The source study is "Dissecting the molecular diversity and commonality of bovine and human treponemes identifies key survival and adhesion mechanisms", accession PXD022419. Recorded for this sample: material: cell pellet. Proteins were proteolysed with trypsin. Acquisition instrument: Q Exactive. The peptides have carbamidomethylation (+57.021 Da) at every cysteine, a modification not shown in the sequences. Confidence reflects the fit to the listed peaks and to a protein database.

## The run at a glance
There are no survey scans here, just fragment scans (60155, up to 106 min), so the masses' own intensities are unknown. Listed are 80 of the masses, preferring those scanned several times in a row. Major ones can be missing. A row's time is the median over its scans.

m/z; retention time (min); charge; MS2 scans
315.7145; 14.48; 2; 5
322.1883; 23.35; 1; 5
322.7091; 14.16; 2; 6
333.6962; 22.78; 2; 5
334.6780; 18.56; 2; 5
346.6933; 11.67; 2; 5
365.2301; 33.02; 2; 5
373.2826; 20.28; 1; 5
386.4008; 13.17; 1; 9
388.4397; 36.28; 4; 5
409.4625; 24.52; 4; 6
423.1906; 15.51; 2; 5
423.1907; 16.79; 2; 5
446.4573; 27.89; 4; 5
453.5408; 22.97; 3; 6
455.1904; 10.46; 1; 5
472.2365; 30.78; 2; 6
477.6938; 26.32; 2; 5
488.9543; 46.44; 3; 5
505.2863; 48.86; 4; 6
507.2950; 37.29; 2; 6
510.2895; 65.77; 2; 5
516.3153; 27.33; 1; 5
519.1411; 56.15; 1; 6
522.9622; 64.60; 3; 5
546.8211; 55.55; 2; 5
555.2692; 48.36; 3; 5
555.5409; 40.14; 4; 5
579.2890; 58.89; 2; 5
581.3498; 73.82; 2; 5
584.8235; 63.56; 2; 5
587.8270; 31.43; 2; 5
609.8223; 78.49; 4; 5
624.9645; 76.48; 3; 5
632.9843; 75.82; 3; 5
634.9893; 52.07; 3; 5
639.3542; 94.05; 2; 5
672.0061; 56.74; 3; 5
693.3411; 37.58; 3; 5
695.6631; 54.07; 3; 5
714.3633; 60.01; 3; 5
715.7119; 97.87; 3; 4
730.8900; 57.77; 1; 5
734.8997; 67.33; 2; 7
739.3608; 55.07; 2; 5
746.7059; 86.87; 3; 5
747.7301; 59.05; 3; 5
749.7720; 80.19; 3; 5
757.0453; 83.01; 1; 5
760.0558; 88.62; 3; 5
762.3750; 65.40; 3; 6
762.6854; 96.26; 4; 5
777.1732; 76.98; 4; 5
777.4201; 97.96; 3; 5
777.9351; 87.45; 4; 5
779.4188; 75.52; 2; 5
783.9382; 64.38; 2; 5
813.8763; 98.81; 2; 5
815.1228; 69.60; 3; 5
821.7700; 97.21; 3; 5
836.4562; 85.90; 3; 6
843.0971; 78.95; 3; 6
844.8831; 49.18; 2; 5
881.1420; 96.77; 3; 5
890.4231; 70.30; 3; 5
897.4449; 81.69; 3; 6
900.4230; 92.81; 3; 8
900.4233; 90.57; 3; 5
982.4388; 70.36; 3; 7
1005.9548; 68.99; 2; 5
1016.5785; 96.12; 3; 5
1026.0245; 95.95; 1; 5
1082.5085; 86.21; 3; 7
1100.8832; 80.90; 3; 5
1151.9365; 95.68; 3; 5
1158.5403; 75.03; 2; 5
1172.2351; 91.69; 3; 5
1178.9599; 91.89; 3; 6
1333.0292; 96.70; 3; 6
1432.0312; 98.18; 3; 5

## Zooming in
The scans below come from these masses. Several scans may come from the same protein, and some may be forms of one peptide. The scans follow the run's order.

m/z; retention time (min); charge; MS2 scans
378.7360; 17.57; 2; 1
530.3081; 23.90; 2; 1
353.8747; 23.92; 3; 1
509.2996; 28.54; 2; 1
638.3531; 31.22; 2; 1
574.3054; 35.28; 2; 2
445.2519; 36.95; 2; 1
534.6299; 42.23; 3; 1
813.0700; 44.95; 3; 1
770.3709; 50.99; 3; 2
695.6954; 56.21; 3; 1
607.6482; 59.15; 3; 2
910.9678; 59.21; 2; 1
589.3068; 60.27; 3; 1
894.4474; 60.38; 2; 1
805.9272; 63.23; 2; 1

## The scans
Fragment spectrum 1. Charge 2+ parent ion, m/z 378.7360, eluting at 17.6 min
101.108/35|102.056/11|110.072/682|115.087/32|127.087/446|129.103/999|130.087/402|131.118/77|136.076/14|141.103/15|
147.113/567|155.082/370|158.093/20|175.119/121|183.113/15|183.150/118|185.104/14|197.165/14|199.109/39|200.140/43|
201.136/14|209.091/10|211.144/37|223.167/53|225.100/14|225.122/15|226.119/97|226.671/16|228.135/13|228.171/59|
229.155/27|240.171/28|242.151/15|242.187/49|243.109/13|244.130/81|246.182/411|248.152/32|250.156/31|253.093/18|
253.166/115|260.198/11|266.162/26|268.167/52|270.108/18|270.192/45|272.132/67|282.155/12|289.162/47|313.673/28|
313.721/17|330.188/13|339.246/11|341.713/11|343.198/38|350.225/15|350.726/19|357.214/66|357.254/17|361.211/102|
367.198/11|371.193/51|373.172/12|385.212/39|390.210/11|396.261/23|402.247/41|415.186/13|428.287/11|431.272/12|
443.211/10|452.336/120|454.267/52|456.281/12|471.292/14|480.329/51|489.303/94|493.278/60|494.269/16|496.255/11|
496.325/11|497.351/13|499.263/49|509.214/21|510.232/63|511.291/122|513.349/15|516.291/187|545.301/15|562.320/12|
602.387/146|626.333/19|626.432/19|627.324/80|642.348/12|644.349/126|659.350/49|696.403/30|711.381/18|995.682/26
What each peak is: y1 +K at 147.113, y2 +V at 246.182, y3 +D at 361.211, y4 +K at 489.303, y5 +L at 602.387, y6 2+ +P at 350.225, b2 +GP at 155.082, b3 +L at 268.167, b4 +K at 396.261, b5 +D at 511.291, y1-H2O at 129.103, y1-NH3 at 130.087, y2-H2O at 228.171, y2-NH3 at 229.155, y3-H2O at 343.198, y4-H2O at 471.292, y6-NH3 2+ at 341.713, b3-H2O at 250.156, b5-H2O at 493.278, a2 at 127.087, a3 at 240.171, internal-LKD at 357.214, internal-PLKD at 454.267, internal-LKDV at 456.281, imm K at 101.108
Leading candidate: GPLKDVK
Confidence: 99%
Other contenders: nothing close
From: Peptide ABC transporter substrate-binding protein (FUT82_11305, A0AAE6IUE4, Treponema phagedenis)

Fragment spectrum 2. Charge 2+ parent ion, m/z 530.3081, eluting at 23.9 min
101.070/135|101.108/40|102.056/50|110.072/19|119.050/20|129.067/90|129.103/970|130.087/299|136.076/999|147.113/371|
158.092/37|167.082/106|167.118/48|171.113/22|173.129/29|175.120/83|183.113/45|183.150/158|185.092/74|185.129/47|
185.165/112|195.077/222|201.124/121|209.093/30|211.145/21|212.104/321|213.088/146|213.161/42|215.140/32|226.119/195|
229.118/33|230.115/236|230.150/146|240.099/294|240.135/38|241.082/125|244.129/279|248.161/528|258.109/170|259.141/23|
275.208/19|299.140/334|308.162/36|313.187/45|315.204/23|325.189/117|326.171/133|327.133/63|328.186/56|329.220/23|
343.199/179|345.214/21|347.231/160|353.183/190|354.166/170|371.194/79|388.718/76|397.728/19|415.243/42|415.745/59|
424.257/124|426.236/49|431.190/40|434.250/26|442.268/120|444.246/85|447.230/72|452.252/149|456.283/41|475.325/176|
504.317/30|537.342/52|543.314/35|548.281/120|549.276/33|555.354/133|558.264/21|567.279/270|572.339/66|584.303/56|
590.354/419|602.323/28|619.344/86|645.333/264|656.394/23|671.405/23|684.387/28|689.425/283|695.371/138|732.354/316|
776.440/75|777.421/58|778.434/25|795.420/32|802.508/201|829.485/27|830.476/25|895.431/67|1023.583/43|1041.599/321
What each peak is: y1 +K at 147.113, y2 +T at 248.161, y3 +V at 347.231, y4 +K at 475.325, y5 +D at 590.354, y6 +V at 689.425, y6 2+ at 345.214, y7 +L at 802.508, b2 +QE at 258.109, b3 +L at 371.194, y1-H2O at 129.103, y1-NH3 at 130.087, y2-H2O at 230.150, y3-H2O at 329.220, y5-H2O at 572.339, y6-H2O at 671.405, b2-H2O at 240.099, b2-NH3 at 241.082, b3-H2O at 353.183, b3-NH3 at 354.166, b4-H2O at 452.252, b5-H2O at 567.279, b6-H2O at 695.371, b7-NH3 at 795.420, b7-H2O 2+ at 397.728, a1 at 101.070, a2 at 230.115, a3 at 343.199, internal-LVD at 328.186, internal-VDKV at 442.268, internal-DKVT at 444.246, internal-LVDK at 456.283, imm K at 101.108, imm E at 102.056
Leading candidate: QELVDKVTK
Confidence: 99%
Other contenders: nothing close
From: Peptide ABC transporter substrate-binding protein (FUT82_11305, A0AAE6IUE4, Treponema phagedenis)
Likely also present: YYSPTGNTR [z=2] - y1 at 175.120, b2 at 327.133, y4 at 447.230, y5 at 548.281, y6 at 645.333, y8 at 895.431

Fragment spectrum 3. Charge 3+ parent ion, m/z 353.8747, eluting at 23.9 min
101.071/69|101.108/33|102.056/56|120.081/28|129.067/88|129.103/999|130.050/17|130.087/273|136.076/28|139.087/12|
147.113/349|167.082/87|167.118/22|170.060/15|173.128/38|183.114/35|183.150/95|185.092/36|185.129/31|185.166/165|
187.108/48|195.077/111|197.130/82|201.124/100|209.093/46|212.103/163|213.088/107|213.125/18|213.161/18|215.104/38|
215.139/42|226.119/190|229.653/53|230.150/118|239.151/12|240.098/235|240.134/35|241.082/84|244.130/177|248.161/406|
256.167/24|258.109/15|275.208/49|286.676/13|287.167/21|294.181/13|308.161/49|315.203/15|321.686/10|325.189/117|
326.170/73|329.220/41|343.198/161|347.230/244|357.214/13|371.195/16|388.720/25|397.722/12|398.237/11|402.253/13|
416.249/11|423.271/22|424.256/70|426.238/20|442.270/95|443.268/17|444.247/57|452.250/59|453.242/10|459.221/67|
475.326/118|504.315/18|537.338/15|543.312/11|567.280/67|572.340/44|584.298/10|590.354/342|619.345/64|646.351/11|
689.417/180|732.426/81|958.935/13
The same neutral mass as scan 2, in a different charge state and at about the same time. Shared peaks include that scan's b2, b3, y1, y2, y3, y4, y5 and y6.
What each peak is: y1 +K at 147.113, y2 +T at 248.161, y3 +V at 347.230, y4 +K at 475.326, y5 +D at 590.354, y6 +V at 689.417, b2 +QE at 258.109, b3 +L at 371.195, y1-H2O at 129.103, y1-NH3 at 130.087, y2-H2O at 230.150, y3-H2O at 329.220, y4-NH3 2+ at 229.653, y5-H2O at 572.340, y5-H2O 2+ at 286.676, y5-NH3 2+ at 287.167, b2-H2O at 240.098, b2-NH3 at 241.082, b4-H2O at 452.250, b5-H2O at 567.280, b7-H2O 2+ at 397.722, a1 at 101.071, a3 at 343.198, internal-VT-CO at 173.128, internal-VT-H2O at 183.114, internal-LV-CO at 185.166, internal-VD-CO at 187.108, internal-VT at 201.124, internal-LV at 213.161, internal-VD at 215.104, internal-DK at 244.130, internal-VDKV at 442.270, internal-DKVT at 444.247, imm K at 101.108, imm E at 102.056
Leading candidate: QELVDKVTK
Confidence: 99%
Other contenders: nothing close
From: Peptide ABC transporter substrate-binding protein (FUT82_11305, A0AAE6IUE4, Treponema phagedenis)

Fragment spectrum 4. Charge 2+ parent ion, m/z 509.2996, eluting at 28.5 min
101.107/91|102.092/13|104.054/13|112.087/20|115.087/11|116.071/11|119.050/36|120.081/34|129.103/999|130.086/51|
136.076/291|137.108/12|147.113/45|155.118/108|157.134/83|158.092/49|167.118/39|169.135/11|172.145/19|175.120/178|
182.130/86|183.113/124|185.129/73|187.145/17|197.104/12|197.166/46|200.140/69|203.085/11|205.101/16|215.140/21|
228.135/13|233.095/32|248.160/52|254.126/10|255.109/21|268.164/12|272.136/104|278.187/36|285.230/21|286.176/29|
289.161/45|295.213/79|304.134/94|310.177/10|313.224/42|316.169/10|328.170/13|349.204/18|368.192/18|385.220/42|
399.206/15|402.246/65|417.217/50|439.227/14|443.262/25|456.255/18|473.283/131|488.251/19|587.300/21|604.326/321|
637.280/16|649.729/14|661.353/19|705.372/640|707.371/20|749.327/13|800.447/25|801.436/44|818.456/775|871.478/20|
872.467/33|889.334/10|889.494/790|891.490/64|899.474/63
What each peak is: y1 +R at 175.120, y2 +N at 289.161, y3 +L at 402.246, y4 +A at 473.283, y5 +M at 604.326, y6 +T at 705.372, y7 +L at 818.456, y8 +A at 889.494, b2 +KA at 200.140, b3 +L at 313.224, y1-NH3 at 158.092, y2-NH3 at 272.136, y3-NH3 at 385.220, y4-NH3 at 456.255, y5-NH3 at 587.300, y7-H2O at 800.447, y7-NH3 at 801.436, y8-H2O at 871.478, y8-NH3 at 872.467, b2-H2O at 182.130, b2-NH3 at 183.113, b3-H2O at 295.213, a1 at 101.107, a2 at 172.145, a3 at 285.230, internal-AL-CO at 157.134, internal-AL at 185.129, internal-LT-CO at 187.145, internal-MA at 203.085, internal-TM-CO at 205.101, internal-LT at 215.140, internal-LN at 228.135, internal-TM at 233.095, internal-ALT-H2O at 268.164, internal-ALT at 286.176, internal-TMA at 304.134, internal-MAL at 316.169, internal-ALTM at 417.217, imm M at 104.054, imm R-NH3 at 112.087
Leading candidate: KALTMALNR
Confidence: 99%
Other contenders: nothing close
From: Peptide ABC transporter substrate-binding protein (FUT82_11305, A0AAE6IUE4, Treponema phagedenis)

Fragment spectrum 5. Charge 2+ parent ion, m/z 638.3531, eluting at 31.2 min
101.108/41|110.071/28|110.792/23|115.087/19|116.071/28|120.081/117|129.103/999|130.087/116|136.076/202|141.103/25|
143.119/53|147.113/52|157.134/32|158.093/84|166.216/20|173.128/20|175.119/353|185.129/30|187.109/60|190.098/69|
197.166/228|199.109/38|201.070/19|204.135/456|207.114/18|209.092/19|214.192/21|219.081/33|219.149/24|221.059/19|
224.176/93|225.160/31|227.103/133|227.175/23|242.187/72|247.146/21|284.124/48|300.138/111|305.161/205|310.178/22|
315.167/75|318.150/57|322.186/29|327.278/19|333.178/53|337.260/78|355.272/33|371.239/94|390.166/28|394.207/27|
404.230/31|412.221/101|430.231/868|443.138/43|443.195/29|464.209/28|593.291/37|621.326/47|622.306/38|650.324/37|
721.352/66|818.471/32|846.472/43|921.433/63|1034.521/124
What each peak is: y1 +K at 147.113, y2 +G at 204.135, y3 +E at 333.178, y4 +P at 430.231, y5 +Y at 593.291, y7 +AG at 721.352, y9 +AE at 921.433, y10 +L at 1034.521, b2 +KL at 242.187, b3 +L at 355.272, b8 at 846.472, y1-H2O at 129.103, y1-NH3 at 130.087, y2-NH3 at 187.109, y3-H2O at 315.167, y4-H2O at 412.221, b2-H2O at 224.176, b2-NH3 at 225.160, b3-H2O at 337.260, a1 at 101.108, a2 at 214.192, a3 at 327.278, internal-LA-CO at 157.134, internal-LA at 185.129, internal-PE-CO at 199.109, internal-PE-H2O at 209.092, internal-PE at 227.103, internal-LL at 227.175, internal-PEG at 284.124, internal-YPE at 390.166, imm Y at 136.076
Leading candidate: KLLAEAGYPEGK
Confidence: 99%
Other contenders: nothing close
From: Peptide ABC transporter substrate-binding protein (FUT82_11305, A0AAE6IUE4, Treponema phagedenis)

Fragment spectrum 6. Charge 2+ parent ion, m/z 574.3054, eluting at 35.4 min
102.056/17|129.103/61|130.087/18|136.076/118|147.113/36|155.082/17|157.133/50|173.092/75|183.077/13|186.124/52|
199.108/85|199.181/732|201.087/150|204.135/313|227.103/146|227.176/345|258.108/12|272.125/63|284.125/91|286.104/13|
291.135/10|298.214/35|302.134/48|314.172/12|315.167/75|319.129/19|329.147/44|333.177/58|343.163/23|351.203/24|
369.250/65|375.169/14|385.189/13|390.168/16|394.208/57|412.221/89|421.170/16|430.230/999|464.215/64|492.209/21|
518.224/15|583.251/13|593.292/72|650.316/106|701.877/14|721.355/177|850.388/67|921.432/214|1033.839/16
Against scan 5, the neutral mass is about 128.10 Da lighter. Shared peaks include scan 5's y1, y2, y3, y4, y5, y7 and y9. Moved by the same mass: scan 5's b3 to 227.176 (b2 here).
What each peak is: y1 +K at 147.113, y2 +G at 204.135, y3 +E at 333.177, y4 +P at 430.230, y5 +Y at 593.292, y6 +G at 650.316, y7 +A at 721.355, y8 +E at 850.388, y9 +A at 921.432, b2 +LL at 227.176, b3 +A at 298.214, y1-H2O at 129.103, y1-NH3 at 130.087, y2-H2O at 186.124, y3-H2O at 315.167, y4-H2O at 412.221, a2 at 199.181, internal-AE-CO at 173.092, internal-AE-H2O at 183.077, internal-PE-CO at 199.108, internal-AE at 201.087, internal-PE at 227.103, internal-EAG at 258.108, internal-AEA at 272.125, internal-PEG at 284.125, internal-LAE at 314.172, internal-AEAG at 329.147, internal-YPE at 390.168, internal-EAGY at 421.170, imm E at 102.056, imm Y at 136.076
Leading candidate: LLAEAGYPEGK
Confidence: 99%
Other contenders: nothing close
From: Peptide ABC transporter substrate-binding protein (FUT82_11305, A0AAE6IUE4, Treponema phagedenis)

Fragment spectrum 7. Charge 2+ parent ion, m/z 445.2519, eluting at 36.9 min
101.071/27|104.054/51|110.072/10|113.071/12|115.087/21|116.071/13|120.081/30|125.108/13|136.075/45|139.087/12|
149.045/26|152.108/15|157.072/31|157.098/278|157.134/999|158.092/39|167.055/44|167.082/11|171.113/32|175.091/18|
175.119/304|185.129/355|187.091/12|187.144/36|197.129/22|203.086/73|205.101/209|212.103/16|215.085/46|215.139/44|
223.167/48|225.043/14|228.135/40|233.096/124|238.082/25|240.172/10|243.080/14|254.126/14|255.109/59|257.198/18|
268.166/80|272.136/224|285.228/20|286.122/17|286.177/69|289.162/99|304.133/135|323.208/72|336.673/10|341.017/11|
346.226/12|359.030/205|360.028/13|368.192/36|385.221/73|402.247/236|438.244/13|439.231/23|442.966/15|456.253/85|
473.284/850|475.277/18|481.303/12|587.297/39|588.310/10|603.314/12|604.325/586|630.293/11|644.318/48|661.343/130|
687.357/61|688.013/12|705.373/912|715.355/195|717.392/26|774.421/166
Relative to scan 4, this peptide measures about 128.10 Da lighter. The peaks in common include scan 4's y1, y2, y3, y4, y5 and y6. Shifted by that mass: that scan's b3 to 185.129 (b2 here).
What each peak is: y1 +R at 175.119, y2 +N at 289.162, y3 +L at 402.247, y4 +A at 473.284, y5 +M at 604.325, y6 +T at 705.373, b2 +AL at 185.129, b3 +T at 286.177, y1-NH3 at 158.092, y2-NH3 at 272.136, y3-NH3 at 385.221, y4-NH3 at 456.253, y5-NH3 at 587.297, y6-H2O at 687.357, b3-H2O at 268.166, a2 at 157.134, internal-MA-CO at 175.091, internal-LT-CO at 187.144, internal-LT-H2O at 197.129, internal-MA at 203.086, internal-TM-CO at 205.101, internal-TM-H2O at 215.085, internal-LT at 215.139, internal-LN at 228.135, internal-TM at 233.096, internal-TMA-H2O at 286.122, internal-TMA at 304.133, imm M at 104.054
Leading candidate: ALTMALNR
Confidence: 99%
Other contenders: nothing close
From: Peptide ABC transporter substrate-binding protein (FUT82_11305, A0AAE6IUE4, Treponema phagedenis)

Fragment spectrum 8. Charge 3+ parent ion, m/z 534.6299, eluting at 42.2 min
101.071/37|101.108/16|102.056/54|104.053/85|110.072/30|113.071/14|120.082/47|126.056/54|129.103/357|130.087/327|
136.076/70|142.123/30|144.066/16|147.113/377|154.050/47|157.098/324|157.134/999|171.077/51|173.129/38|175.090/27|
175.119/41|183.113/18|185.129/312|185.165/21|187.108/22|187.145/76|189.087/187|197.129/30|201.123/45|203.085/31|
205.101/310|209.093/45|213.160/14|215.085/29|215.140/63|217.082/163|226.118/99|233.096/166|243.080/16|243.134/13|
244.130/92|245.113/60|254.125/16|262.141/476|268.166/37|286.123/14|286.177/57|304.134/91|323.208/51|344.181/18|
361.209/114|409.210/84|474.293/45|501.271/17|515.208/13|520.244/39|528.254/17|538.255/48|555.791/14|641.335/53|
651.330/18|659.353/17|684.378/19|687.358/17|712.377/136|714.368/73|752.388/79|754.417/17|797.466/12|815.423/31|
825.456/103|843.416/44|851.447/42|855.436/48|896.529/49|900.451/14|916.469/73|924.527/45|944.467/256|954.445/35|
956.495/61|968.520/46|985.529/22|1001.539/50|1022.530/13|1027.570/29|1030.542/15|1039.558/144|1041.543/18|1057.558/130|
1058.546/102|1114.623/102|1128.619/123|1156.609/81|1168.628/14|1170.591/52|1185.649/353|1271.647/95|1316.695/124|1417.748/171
Against scan 7, the neutral mass is about 712.38 Da heavier. Shared peaks include that scan's b2 and b3. Moved by the same mass: that scan's y2 to 1001.539 (y8 here), y3 to 1114.623 (y9 here), y4 to 1185.649 (y10 here), y5 to 1316.695 (y11 here), y6 to 1417.748 (y12 here).
What each peak is: y1 +K at 147.113, y2 +D at 262.141, y3 +V at 361.209, y4 +L at 474.293, y8 at 1001.539, y8 2+ at 501.271, y9 +L at 1114.623, y10 +A at 1185.649, y11 +M at 1316.695, y12 +T at 1417.748, b2 +AL at 185.129, b3 +T at 286.177, y1-H2O at 129.103, y1-NH3 at 130.087, y2-H2O at 244.130, y2-NH3 at 245.113, y3-NH3 at 344.181, y6-NH3 at 714.368, y10-NH3 at 1168.628, b3-H2O at 268.166, b10-H2O 2+ at 555.791, a2 at 157.134, internal-MA-CO at 175.090, internal-LV-CO at 185.165, internal-LT-CO at 187.145, internal-LT-H2O at 197.129, internal-MA at 203.085, internal-TM-CO at 205.101, internal-LV at 213.160, internal-TM-H2O at 215.085, internal-LT at 215.140, internal-TM at 233.096, internal-EL at 243.134, internal-TMA-H2O at 286.123, internal-TMA at 304.134, internal-NRQE at 528.254, imm Q at 101.071, imm K at 101.108, imm E at 102.056, imm M at 104.053
Leading candidate: ALTMALNRQELVDK
Confidence: 99%
Other contenders: nothing close
From: Peptide ABC transporter substrate-binding protein (FUT82_11305, A0AAE6IUE4, Treponema phagedenis)
Likely also present: SEVTIEFDK [z=2] - b2 at 217.082, y3 at 409.210, y4 at 538.255, y6 at 752.388, y7 at 851.447

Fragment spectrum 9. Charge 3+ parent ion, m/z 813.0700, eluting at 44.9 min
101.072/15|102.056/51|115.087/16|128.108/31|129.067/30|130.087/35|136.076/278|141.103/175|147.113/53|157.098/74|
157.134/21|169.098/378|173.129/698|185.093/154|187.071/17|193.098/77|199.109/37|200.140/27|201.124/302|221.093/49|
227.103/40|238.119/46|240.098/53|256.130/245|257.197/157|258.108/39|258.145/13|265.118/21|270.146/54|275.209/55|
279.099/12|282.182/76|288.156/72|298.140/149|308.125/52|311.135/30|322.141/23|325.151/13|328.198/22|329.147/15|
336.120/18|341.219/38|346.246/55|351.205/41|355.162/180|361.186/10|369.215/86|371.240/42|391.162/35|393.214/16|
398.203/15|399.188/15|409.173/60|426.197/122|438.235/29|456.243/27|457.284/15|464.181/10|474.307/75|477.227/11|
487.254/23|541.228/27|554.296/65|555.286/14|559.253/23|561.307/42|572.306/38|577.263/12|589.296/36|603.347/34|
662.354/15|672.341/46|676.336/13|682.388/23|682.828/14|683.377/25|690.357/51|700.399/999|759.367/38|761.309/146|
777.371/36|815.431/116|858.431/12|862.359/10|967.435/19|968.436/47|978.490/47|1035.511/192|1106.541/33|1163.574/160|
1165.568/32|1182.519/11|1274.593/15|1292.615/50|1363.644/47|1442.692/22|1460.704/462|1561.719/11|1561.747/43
What each peak is: y1 +K at 147.113, y2 +K at 275.209, y3 +A at 346.246, y4 +Q at 474.307, y5 +E at 603.347, y6 +P at 700.399, y7 +D at 815.431, y8 +Y at 978.490, y9 +G at 1035.511, y10 +A at 1106.541, y11 +G at 1163.574, y12 +E at 1292.615, y13 +A at 1363.644, y14 +P at 1460.704, y15 +T at 1561.747, b2 +SI at 201.124, b3 +S at 288.156, b5 +PA at 456.243, y1-NH3 at 130.087, y2-H2O at 257.197, y6-H2O at 682.388, y6-NH3 at 683.377, y12-H2O at 1274.593, y14-H2O at 1442.692, b3-H2O at 270.146, b5-H2O at 438.235, b9-H2O at 858.431, a2 at 173.129, internal-GA at 129.067, internal-PA-CO at 141.103, internal-SP-CO at 157.098, internal-PA at 169.098, internal-SP at 185.093, internal-EG at 187.071, internal-GY-CO at 193.098, internal-TP at 199.109, internal-AK at 200.140, internal-GY at 221.093, internal-PE at 227.103, internal-SPA-H2O at 238.119, internal-EQ-H2O at 240.098, internal-SPA at 256.130, internal-EQ at 258.108, internal-LSG at 258.145, internal-YT at 265.118, internal-YD at 279.099, internal-PAL at 282.182, internal-PAE at 298.140, internal-SGY at 308.125, internal-EQA-H2O at 311.135, internal-GYT at 322.141, internal-QAK at 328.198, internal-EQA at 329.147, internal-GYD at 336.120, internal-PEQ at 355.162, internal-ISPA at 369.215, internal-TPAE at 399.188, internal-SGYT at 409.173, internal-PEQA at 426.197, internal-PEQAK at 554.296, internal-PALSGY at 589.296, imm Q at 101.072, imm E at 102.056, imm Y at 136.076
Leading candidate: SISPALSGYTPAEGAGYDPEQAKK
Confidence: 99%
Other contenders: nothing close
From: Peptide ABC transporter substrate-binding protein (FUT82_11305, A0AAE6IUE4, Treponema phagedenis)

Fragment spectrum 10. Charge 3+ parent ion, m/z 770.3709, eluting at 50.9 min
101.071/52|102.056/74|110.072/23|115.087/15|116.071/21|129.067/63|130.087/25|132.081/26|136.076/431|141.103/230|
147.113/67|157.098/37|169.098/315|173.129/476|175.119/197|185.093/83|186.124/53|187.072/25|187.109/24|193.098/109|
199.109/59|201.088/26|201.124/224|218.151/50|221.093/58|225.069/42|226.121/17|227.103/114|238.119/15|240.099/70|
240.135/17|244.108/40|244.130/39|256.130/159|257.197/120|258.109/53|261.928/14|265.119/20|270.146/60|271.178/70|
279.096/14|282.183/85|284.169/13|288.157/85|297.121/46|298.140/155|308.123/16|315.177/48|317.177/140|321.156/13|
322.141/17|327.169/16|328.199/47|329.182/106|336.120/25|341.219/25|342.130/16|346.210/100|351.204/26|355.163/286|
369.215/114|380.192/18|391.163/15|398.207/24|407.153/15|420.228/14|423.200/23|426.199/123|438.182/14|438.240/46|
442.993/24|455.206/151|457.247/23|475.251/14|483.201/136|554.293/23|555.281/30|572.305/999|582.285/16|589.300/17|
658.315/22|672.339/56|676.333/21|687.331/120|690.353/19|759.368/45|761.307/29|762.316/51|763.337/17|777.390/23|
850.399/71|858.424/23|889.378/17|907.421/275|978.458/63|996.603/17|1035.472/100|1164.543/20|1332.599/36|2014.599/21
Against scan 9, this peptide measures about 128.10 Da lighter. Recurring here: scan 9's b2, b3 and y1. Moved by the same mass: that scan's y3 to 218.151 (y2 here), y4 to 346.210 (y3 here), y5 to 475.251 (y4 here), y6 to 572.305 (y5 here), y7 to 687.331 (y6 here).
What each peak is: y1 +K at 147.113, y2 +A at 218.151, y3 +Q at 346.210, y4 +E at 475.251, y5 +P at 572.305, y6 +D at 687.331, y7 +Y at 850.399, y8 +G at 907.421, y9 +A at 978.458, y10 +G at 1035.472, y13 +PAE at 1332.599, b2 +SI at 201.124, b3 +S at 288.157, y1-NH3 at 130.087, y3-H2O at 328.199, y3-NH3 at 329.182, y4-H2O at 457.247, y5-H2O at 554.293, y5-NH3 at 555.281, b3-H2O at 270.146, b5-H2O at 438.240, a2 at 173.129, internal-GA at 129.067, internal-PA-CO at 141.103, internal-SP-CO at 157.098, internal-PA at 169.098, internal-SP at 185.093, internal-EG at 187.072, internal-GY-CO at 193.098, internal-TP at 199.109, internal-AE at 201.088, internal-GY at 221.093, internal-PE at 227.103, internal-SPA-H2O at 238.119, internal-EQ-H2O at 240.099, internal-SPA at 256.130, internal-EQ at 258.109, internal-YT at 265.119, internal-YD at 279.096, internal-PAL at 282.183, internal-PAE at 298.140, internal-SGY at 308.123, internal-GYT at 322.141, internal-GYD at 336.120, internal-DPE at 342.130, internal-PEQ at 355.163, internal-ISPA at 369.215, internal-PEQA at 426.199, internal-PALSGY at 589.300, imm Q at 101.071, imm E at 102.056, imm Y at 136.076
Leading candidate: SISPALSGYTPAEGAGYDPEQAK
Confidence: 99%
Other contenders: nothing close
From: Peptide ABC transporter substrate-binding protein (FUT82_11305, A0AAE6IUE4, Treponema phagedenis)

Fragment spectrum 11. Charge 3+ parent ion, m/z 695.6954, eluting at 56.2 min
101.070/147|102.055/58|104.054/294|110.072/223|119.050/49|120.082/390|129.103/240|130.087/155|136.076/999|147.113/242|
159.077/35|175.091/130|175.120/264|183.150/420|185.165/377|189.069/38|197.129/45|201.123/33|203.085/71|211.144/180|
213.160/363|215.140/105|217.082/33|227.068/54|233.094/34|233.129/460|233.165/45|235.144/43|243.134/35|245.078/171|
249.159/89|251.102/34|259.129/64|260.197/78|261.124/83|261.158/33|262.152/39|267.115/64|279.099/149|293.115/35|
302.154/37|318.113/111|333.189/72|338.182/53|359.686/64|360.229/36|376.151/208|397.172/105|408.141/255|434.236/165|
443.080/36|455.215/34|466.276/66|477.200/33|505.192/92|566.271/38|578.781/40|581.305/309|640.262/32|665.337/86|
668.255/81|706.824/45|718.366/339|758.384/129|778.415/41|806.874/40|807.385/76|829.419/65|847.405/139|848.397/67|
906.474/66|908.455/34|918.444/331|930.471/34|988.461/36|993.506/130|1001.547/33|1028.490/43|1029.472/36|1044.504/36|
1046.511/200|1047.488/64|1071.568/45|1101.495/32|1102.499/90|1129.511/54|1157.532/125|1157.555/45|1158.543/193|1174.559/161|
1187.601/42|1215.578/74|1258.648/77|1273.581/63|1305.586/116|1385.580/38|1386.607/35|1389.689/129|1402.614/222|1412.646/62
What each peak is: y1 +R at 175.120, y2 +Y at 338.182, y3 +K at 466.276, y5 +YE at 758.384, y6 +A at 829.419, y7 +T at 930.471, y8 +N at 1044.504, y9 +N at 1158.543, y10 +D at 1273.581, y11 +E at 1402.614, y13 2+ +PI at 806.874, b2 +IV at 213.160, b3 +F at 360.229, y11-NH3 at 1385.580, a2 at 185.165, internal-PIED at 455.215, imm E at 102.055, imm F at 120.082, imm Y at 136.076
Leading candidate: IVFLPIEDNNTAYEKYR
Confidence: 99%
Other contenders: nothing close
From: Peptide ABC transporter substrate-binding protein (FUT82_11305, A0AAE6IUE4, Treponema phagedenis)
Likely also present: IPYDEYMQQAEHFTASR [z=3] - b2 at 211.144, y2 at 262.152, y3 at 333.189, y4 at 434.236, y5 at 581.305, y6 at 718.366, y7 at 847.405, y8 at 918.444, y10 at 1174.559

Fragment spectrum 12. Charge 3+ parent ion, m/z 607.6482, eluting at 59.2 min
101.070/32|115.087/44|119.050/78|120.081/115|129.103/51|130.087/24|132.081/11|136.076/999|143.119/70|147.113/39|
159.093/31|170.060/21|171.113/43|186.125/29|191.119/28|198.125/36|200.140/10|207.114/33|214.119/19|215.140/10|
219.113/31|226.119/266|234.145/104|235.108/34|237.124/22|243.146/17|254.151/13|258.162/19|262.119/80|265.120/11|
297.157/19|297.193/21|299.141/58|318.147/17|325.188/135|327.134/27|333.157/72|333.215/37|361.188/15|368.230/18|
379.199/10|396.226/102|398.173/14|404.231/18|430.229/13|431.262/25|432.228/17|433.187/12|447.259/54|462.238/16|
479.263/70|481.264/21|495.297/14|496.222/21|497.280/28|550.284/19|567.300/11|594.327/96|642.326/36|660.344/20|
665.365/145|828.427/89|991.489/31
What each peak is: y1 +K at 147.113, y2 +S at 234.145, y3 +V at 333.215, y4 +N at 447.259, y5 +F at 594.327, y6 +A at 665.365, y7 +Y at 828.427, y8 +Y at 991.489, b2 +VA at 171.113, b4 +PQ at 396.226, b5 +V at 495.297, y1-H2O at 129.103, y1-NH3 at 130.087, y4-NH3 at 430.229, b4-NH3 at 379.199, a2 at 143.119, a4 at 368.230, internal-NV-CO at 186.125, internal-AF-CO at 191.119, internal-PQ-CO at 198.125, internal-YA-CO at 207.114, internal-NV at 214.119, internal-AF at 219.113, internal-PQ at 226.119, internal-YA at 235.108, internal-TY-CO at 237.124, internal-FN at 262.119, internal-TY at 265.120, internal-APQ at 297.157, internal-YY-CO at 299.141, internal-PQV at 325.188, internal-YY at 327.134, internal-AFN at 333.157, internal-FNV at 361.188, internal-YYA at 398.173, internal-AFNV at 432.228, internal-YAFN at 496.222, imm Q at 101.070, imm F at 120.081, imm Y at 136.076
Leading candidate: VAPQVATYYYAFNVSK
Confidence: 99%
Other contenders: nothing close
From: Peptide ABC transporter substrate-binding protein (FUT82_11305, A0AAE6IUE4, Treponema phagedenis)

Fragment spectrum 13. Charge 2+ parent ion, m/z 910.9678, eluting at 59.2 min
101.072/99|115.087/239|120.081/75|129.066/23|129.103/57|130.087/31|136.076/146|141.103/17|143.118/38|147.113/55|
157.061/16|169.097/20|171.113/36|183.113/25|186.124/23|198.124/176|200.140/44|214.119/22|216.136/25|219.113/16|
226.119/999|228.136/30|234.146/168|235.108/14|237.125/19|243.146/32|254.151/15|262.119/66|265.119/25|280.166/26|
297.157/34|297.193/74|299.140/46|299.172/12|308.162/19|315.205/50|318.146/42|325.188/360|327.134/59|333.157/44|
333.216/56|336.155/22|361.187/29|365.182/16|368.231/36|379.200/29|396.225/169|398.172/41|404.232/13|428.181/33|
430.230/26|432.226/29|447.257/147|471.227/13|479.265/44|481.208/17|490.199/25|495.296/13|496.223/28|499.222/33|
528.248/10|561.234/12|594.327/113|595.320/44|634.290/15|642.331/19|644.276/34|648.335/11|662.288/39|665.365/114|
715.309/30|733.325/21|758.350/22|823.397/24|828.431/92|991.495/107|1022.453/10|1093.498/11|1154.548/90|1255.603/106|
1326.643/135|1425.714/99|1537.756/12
The same neutral mass as scan 12, at another charge and at about the same time. The peaks in common include that scan's y1, y2, y3, y4, y5, y6, y7 and y8.
What each peak is: y1 +K at 147.113, y2 +S at 234.146, y3 +V at 333.216, y4 +N at 447.257, y5 +F at 594.327, y6 +A at 665.365, y7 +Y at 828.431, y8 +Y at 991.495, y9 +Y at 1154.548, y10 +T at 1255.603, y11 +A at 1326.643, y12 +V at 1425.714, b2 +VA at 171.113, b4 +PQ at 396.225, b5 +V at 495.296, y1-H2O at 129.103, y1-NH3 at 130.087, y2-H2O at 216.136, y3-H2O at 315.205, y4-NH3 at 430.230, y6-NH3 at 648.335, b4-NH3 at 379.200, a2 at 143.118, a4 at 368.231, internal-APQ at 297.157, internal-QVA at 299.172, internal-ATY-H2O at 318.146, internal-PQV at 325.188, internal-AFN at 333.157, internal-ATY at 336.155, internal-FNV at 361.187, internal-YYA at 398.172, internal-TYY at 428.181, internal-AFNV at 432.226, internal-YYY at 490.199, internal-YAFN at 496.223, internal-ATYY at 499.222, internal-YYYA at 561.234, imm Q at 101.072, imm F at 120.081, imm Y at 136.076
Leading candidate: VAPQVATYYYAFNVSK
Confidence: 99%
Other contenders: nothing close
From: Peptide ABC transporter substrate-binding protein (FUT82_11305, A0AAE6IUE4, Treponema phagedenis)

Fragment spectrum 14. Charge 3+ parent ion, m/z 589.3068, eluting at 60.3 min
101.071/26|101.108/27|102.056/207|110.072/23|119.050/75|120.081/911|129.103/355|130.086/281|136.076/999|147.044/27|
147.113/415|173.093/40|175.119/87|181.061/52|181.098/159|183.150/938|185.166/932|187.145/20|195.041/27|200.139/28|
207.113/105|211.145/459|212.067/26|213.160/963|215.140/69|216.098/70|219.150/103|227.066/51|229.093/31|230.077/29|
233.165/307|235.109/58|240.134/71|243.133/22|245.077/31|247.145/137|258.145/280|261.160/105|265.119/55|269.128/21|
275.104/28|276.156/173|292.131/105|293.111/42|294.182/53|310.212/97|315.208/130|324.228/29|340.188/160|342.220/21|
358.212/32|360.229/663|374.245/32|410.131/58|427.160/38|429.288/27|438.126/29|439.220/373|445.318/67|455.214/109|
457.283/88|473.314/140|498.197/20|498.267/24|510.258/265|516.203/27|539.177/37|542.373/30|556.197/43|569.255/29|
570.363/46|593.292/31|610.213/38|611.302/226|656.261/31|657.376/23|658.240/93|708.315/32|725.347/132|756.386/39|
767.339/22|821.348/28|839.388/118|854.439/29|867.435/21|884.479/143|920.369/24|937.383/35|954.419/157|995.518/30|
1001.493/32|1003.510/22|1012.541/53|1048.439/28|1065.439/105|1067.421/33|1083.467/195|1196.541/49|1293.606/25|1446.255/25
Relative to scan 11, this peptide measures about 319.17 Da lighter. Recurring here: scan 11's b2 and b3. Moved by the same mass: that scan's y3 to 147.113 (y1 here), y5 to 439.220 (y3 here), y6 to 510.258 (y4 here), y7 to 611.302 (y5 here), y8 to 725.347 (y6 here).
What each peak is: y1 +K at 147.113, y2 +E at 276.156, y3 +Y at 439.220, y4 +A at 510.258, y5 +T at 611.302, y6 +N at 725.347, y7 +N at 839.388, y8 +D at 954.419, y9 +E at 1083.467, y10 +I at 1196.541, y11 +P at 1293.606, b2 +IV at 213.160, b3 +F at 360.229, b4 +L at 473.314, b5 +P at 570.363, y1-H2O at 129.103, y1-NH3 at 130.086, y2-H2O at 258.145, y5-H2O at 593.292, y6-NH3 at 708.315, y8-NH3 at 937.383, y9-H2O at 1065.439, b3-H2O at 342.220, a2 at 185.166, a4 at 445.318, a5 at 542.373, internal-TA at 173.093, internal-LP-CO at 183.150, internal-AY-CO at 207.113, internal-LP at 211.145, internal-IE-CO at 215.140, internal-NT at 216.098, internal-VF-CO at 219.150, internal-ED-H2O at 227.066, internal-NN at 229.093, internal-DN at 230.077, internal-FL-CO at 233.165, internal-AY at 235.109, internal-IE at 243.133, internal-ED at 245.077, internal-VF at 247.145, internal-FL at 261.160, internal-YE-CO at 265.119, internal-YE-H2O at 275.104, internal-YE at 293.111, internal-LPI at 324.228, internal-PIE at 340.188, internal-FLP at 358.212, internal-PIED at 455.214, internal-VFLP at 457.283, internal-PIEDN at 569.255, imm K at 101.108, imm E at 102.056, imm F at 120.081, imm Y at 136.076
Leading candidate: IVFLPIEDNNTAYEK
Confidence: 99%
Other contenders: nothing close
From: Peptide ABC transporter substrate-binding protein (FUT82_11305, A0AAE6IUE4, Treponema phagedenis)

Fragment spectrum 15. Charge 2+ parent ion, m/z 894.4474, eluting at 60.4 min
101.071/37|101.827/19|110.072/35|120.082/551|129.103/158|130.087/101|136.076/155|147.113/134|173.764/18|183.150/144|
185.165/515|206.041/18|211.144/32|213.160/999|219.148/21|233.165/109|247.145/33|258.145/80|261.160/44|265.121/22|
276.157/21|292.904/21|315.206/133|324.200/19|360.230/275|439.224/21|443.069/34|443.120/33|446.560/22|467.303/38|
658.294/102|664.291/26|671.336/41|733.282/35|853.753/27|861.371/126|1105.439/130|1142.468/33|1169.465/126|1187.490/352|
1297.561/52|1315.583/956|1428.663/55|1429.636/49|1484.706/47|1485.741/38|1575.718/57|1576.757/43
Compared with scan 14, this peptide measures about 21.98 Da heavier. Recurring here: scan 14's b2, b3, y1, y2 and y3. Shifted by that mass: scan 14's y9 to 1105.439, y11 to 1315.583.
What each peak is: y1 +K at 147.113, y2 +E at 276.157, y3 +Y at 439.224, y9 at 1105.439, y11 +PI at 1315.583, y11 2+ at 658.294, y12 +L at 1428.663, y13 +F at 1575.718, b2 +IV at 213.160, b3 +F at 360.230, y1-H2O at 129.103, y1-NH3 at 130.087, y2-H2O at 258.145, y11-H2O at 1297.561, a2 at 185.165, internal-LP-CO at 183.150, internal-LP at 211.144, internal-VF-CO at 219.148, internal-FL-CO at 233.165, internal-VF at 247.145, internal-FL at 261.160, imm F at 120.082, imm Y at 136.076
Leading candidate: IVFLPIEDNNTAYEK with a sodium ion in place of a proton (+21.982 Da) (unlocalised)
Confidence: 90%
Other contenders: nothing close
From: Peptide ABC transporter substrate-binding protein (FUT82_11305, A0AAE6IUE4, Treponema phagedenis)

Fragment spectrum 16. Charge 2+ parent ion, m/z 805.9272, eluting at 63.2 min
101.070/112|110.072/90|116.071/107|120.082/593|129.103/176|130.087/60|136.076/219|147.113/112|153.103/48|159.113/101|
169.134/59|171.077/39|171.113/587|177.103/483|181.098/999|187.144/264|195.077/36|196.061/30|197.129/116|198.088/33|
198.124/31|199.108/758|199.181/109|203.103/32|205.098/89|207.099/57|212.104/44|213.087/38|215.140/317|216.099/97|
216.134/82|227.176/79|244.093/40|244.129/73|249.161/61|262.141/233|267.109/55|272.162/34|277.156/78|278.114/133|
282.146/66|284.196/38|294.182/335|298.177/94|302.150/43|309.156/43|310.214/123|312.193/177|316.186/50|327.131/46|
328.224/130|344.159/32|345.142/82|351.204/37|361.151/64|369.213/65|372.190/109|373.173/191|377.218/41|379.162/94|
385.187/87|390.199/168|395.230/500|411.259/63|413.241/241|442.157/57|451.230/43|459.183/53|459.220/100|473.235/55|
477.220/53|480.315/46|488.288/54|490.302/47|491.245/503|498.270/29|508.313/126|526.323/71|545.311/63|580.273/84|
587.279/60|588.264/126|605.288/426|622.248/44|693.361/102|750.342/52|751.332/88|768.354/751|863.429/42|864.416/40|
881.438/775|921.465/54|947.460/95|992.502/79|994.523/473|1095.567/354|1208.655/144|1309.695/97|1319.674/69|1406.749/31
What each peak is: y1 +K at 147.113, y2 +D at 262.141, y3 +Q at 390.199, y4 +T at 491.245, y5 +N at 605.288, y6 +Y at 768.354, y7 +I at 881.438, y8 +I at 994.523, y9 +T at 1095.567, y10 +L at 1208.655, y11 +T at 1309.695, y12 +P at 1406.749, b2 +GF at 205.098, b3 +P at 302.150, y1-H2O at 129.103, y1-NH3 at 130.087, y2-H2O at 244.129, y3-H2O at 372.190, y3-NH3 at 373.173, y4-H2O at 473.235, y5-H2O at 587.279, y5-NH3 at 588.264, y6-H2O at 750.342, y6-NH3 at 751.332, y7-H2O at 863.429, y7-NH3 at 864.416, b4-H2O at 385.187, b5-H2O at 498.270, a2 at 177.103, internal-PT-CO at 171.113, internal-PT-H2O at 181.098, internal-TL-CO at 187.144, internal-TL-H2O at 197.129, internal-NT-H2O at 198.088, internal-PT at 199.108, internal-II-CO at 199.181, internal-TL at 215.140, internal-NT at 216.099, internal-II at 227.176, internal-QD at 244.093, internal-IY-CO at 249.161, internal-IY at 277.156, internal-YN at 278.114, internal-PTL-H2O at 294.182, internal-TLT-H2O at 298.177, internal-LTI-H2O at 310.214, internal-PTL at 312.193, internal-TLT at 316.186, internal-TQD-H2O at 327.131, internal-LTI at 328.224, internal-NTQ at 344.159, internal-TQD at 345.142, internal-YNT-H2O at 361.151, internal-YNT at 379.162, internal-PTLT at 413.241, internal-NTQD at 459.183, internal-PTLTI at 526.323, imm Q at 101.070, imm F at 120.082, imm Y at 136.076
Leading candidate: GFPTLTIIYNTQDK
Confidence: 99%
Other contenders: nothing close
From: Peptide ABC transporter substrate-binding protein (FUT82_11305, A0AAE6IUE4, Treponema phagedenis)

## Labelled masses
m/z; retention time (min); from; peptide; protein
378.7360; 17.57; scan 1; GPLKDVK; Peptide ABC transporter substrate-binding protein (A0AAE6IUE4)
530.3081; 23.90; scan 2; QELVDKVTK; Peptide ABC transporter substrate-binding protein (A0AAE6IUE4)
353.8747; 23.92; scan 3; QELVDKVTK; Peptide ABC transporter substrate-binding protein (A0AAE6IUE4)
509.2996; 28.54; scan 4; KALTMALNR; Peptide ABC transporter substrate-binding protein (A0AAE6IUE4)
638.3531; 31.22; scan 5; KLLAEAGYPEGK; Peptide ABC transporter substrate-binding protein (A0AAE6IUE4)
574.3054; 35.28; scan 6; LLAEAGYPEGK; Peptide ABC transporter substrate-binding protein (A0AAE6IUE4)
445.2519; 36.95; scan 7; ALTMALNR; Peptide ABC transporter substrate-binding protein (A0AAE6IUE4)
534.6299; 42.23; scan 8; ALTMALNRQELVDK; Peptide ABC transporter substrate-binding protein (A0AAE6IUE4)
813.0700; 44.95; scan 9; SISPALSGYTPAEGAGYDPEQAKK; Peptide ABC transporter substrate-binding protein (A0AAE6IUE4)
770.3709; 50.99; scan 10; SISPALSGYTPAEGAGYDPEQAK; Peptide ABC transporter substrate-binding protein (A0AAE6IUE4)
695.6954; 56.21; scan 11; IVFLPIEDNNTAYEKYR; Peptide ABC transporter substrate-binding protein (A0AAE6IUE4)
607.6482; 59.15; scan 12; VAPQVATYYYAFNVSK; Peptide ABC transporter substrate-binding protein (A0AAE6IUE4)
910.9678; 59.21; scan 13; VAPQVATYYYAFNVSK; Peptide ABC transporter substrate-binding protein (A0AAE6IUE4)
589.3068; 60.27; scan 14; IVFLPIEDNNTAYEK; Peptide ABC transporter substrate-binding protein (A0AAE6IUE4)
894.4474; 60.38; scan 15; IVFLPIEDNNTAYEK with a sodium ion in place of a proton (+21.982 Da); the site is not settled; Peptide ABC transporter substrate-binding protein (A0AAE6IUE4)
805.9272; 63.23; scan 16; GFPTLTIIYNTQDK; Peptide ABC transporter substrate-binding protein (A0AAE6IUE4)

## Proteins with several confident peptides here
- Scans 1, 2, 3, 4, 5, 6, 7, 8, 9, 10, 11, 12, 13, 14, 15 and 16: 13 peptides of Peptide ABC transporter substrate-binding protein (FUT82_11305, A0AAE6IUE4, Treponema phagedenis). These scans cover residues 243-259, 285-307, 310-327 and 335-383 of its 529 residues.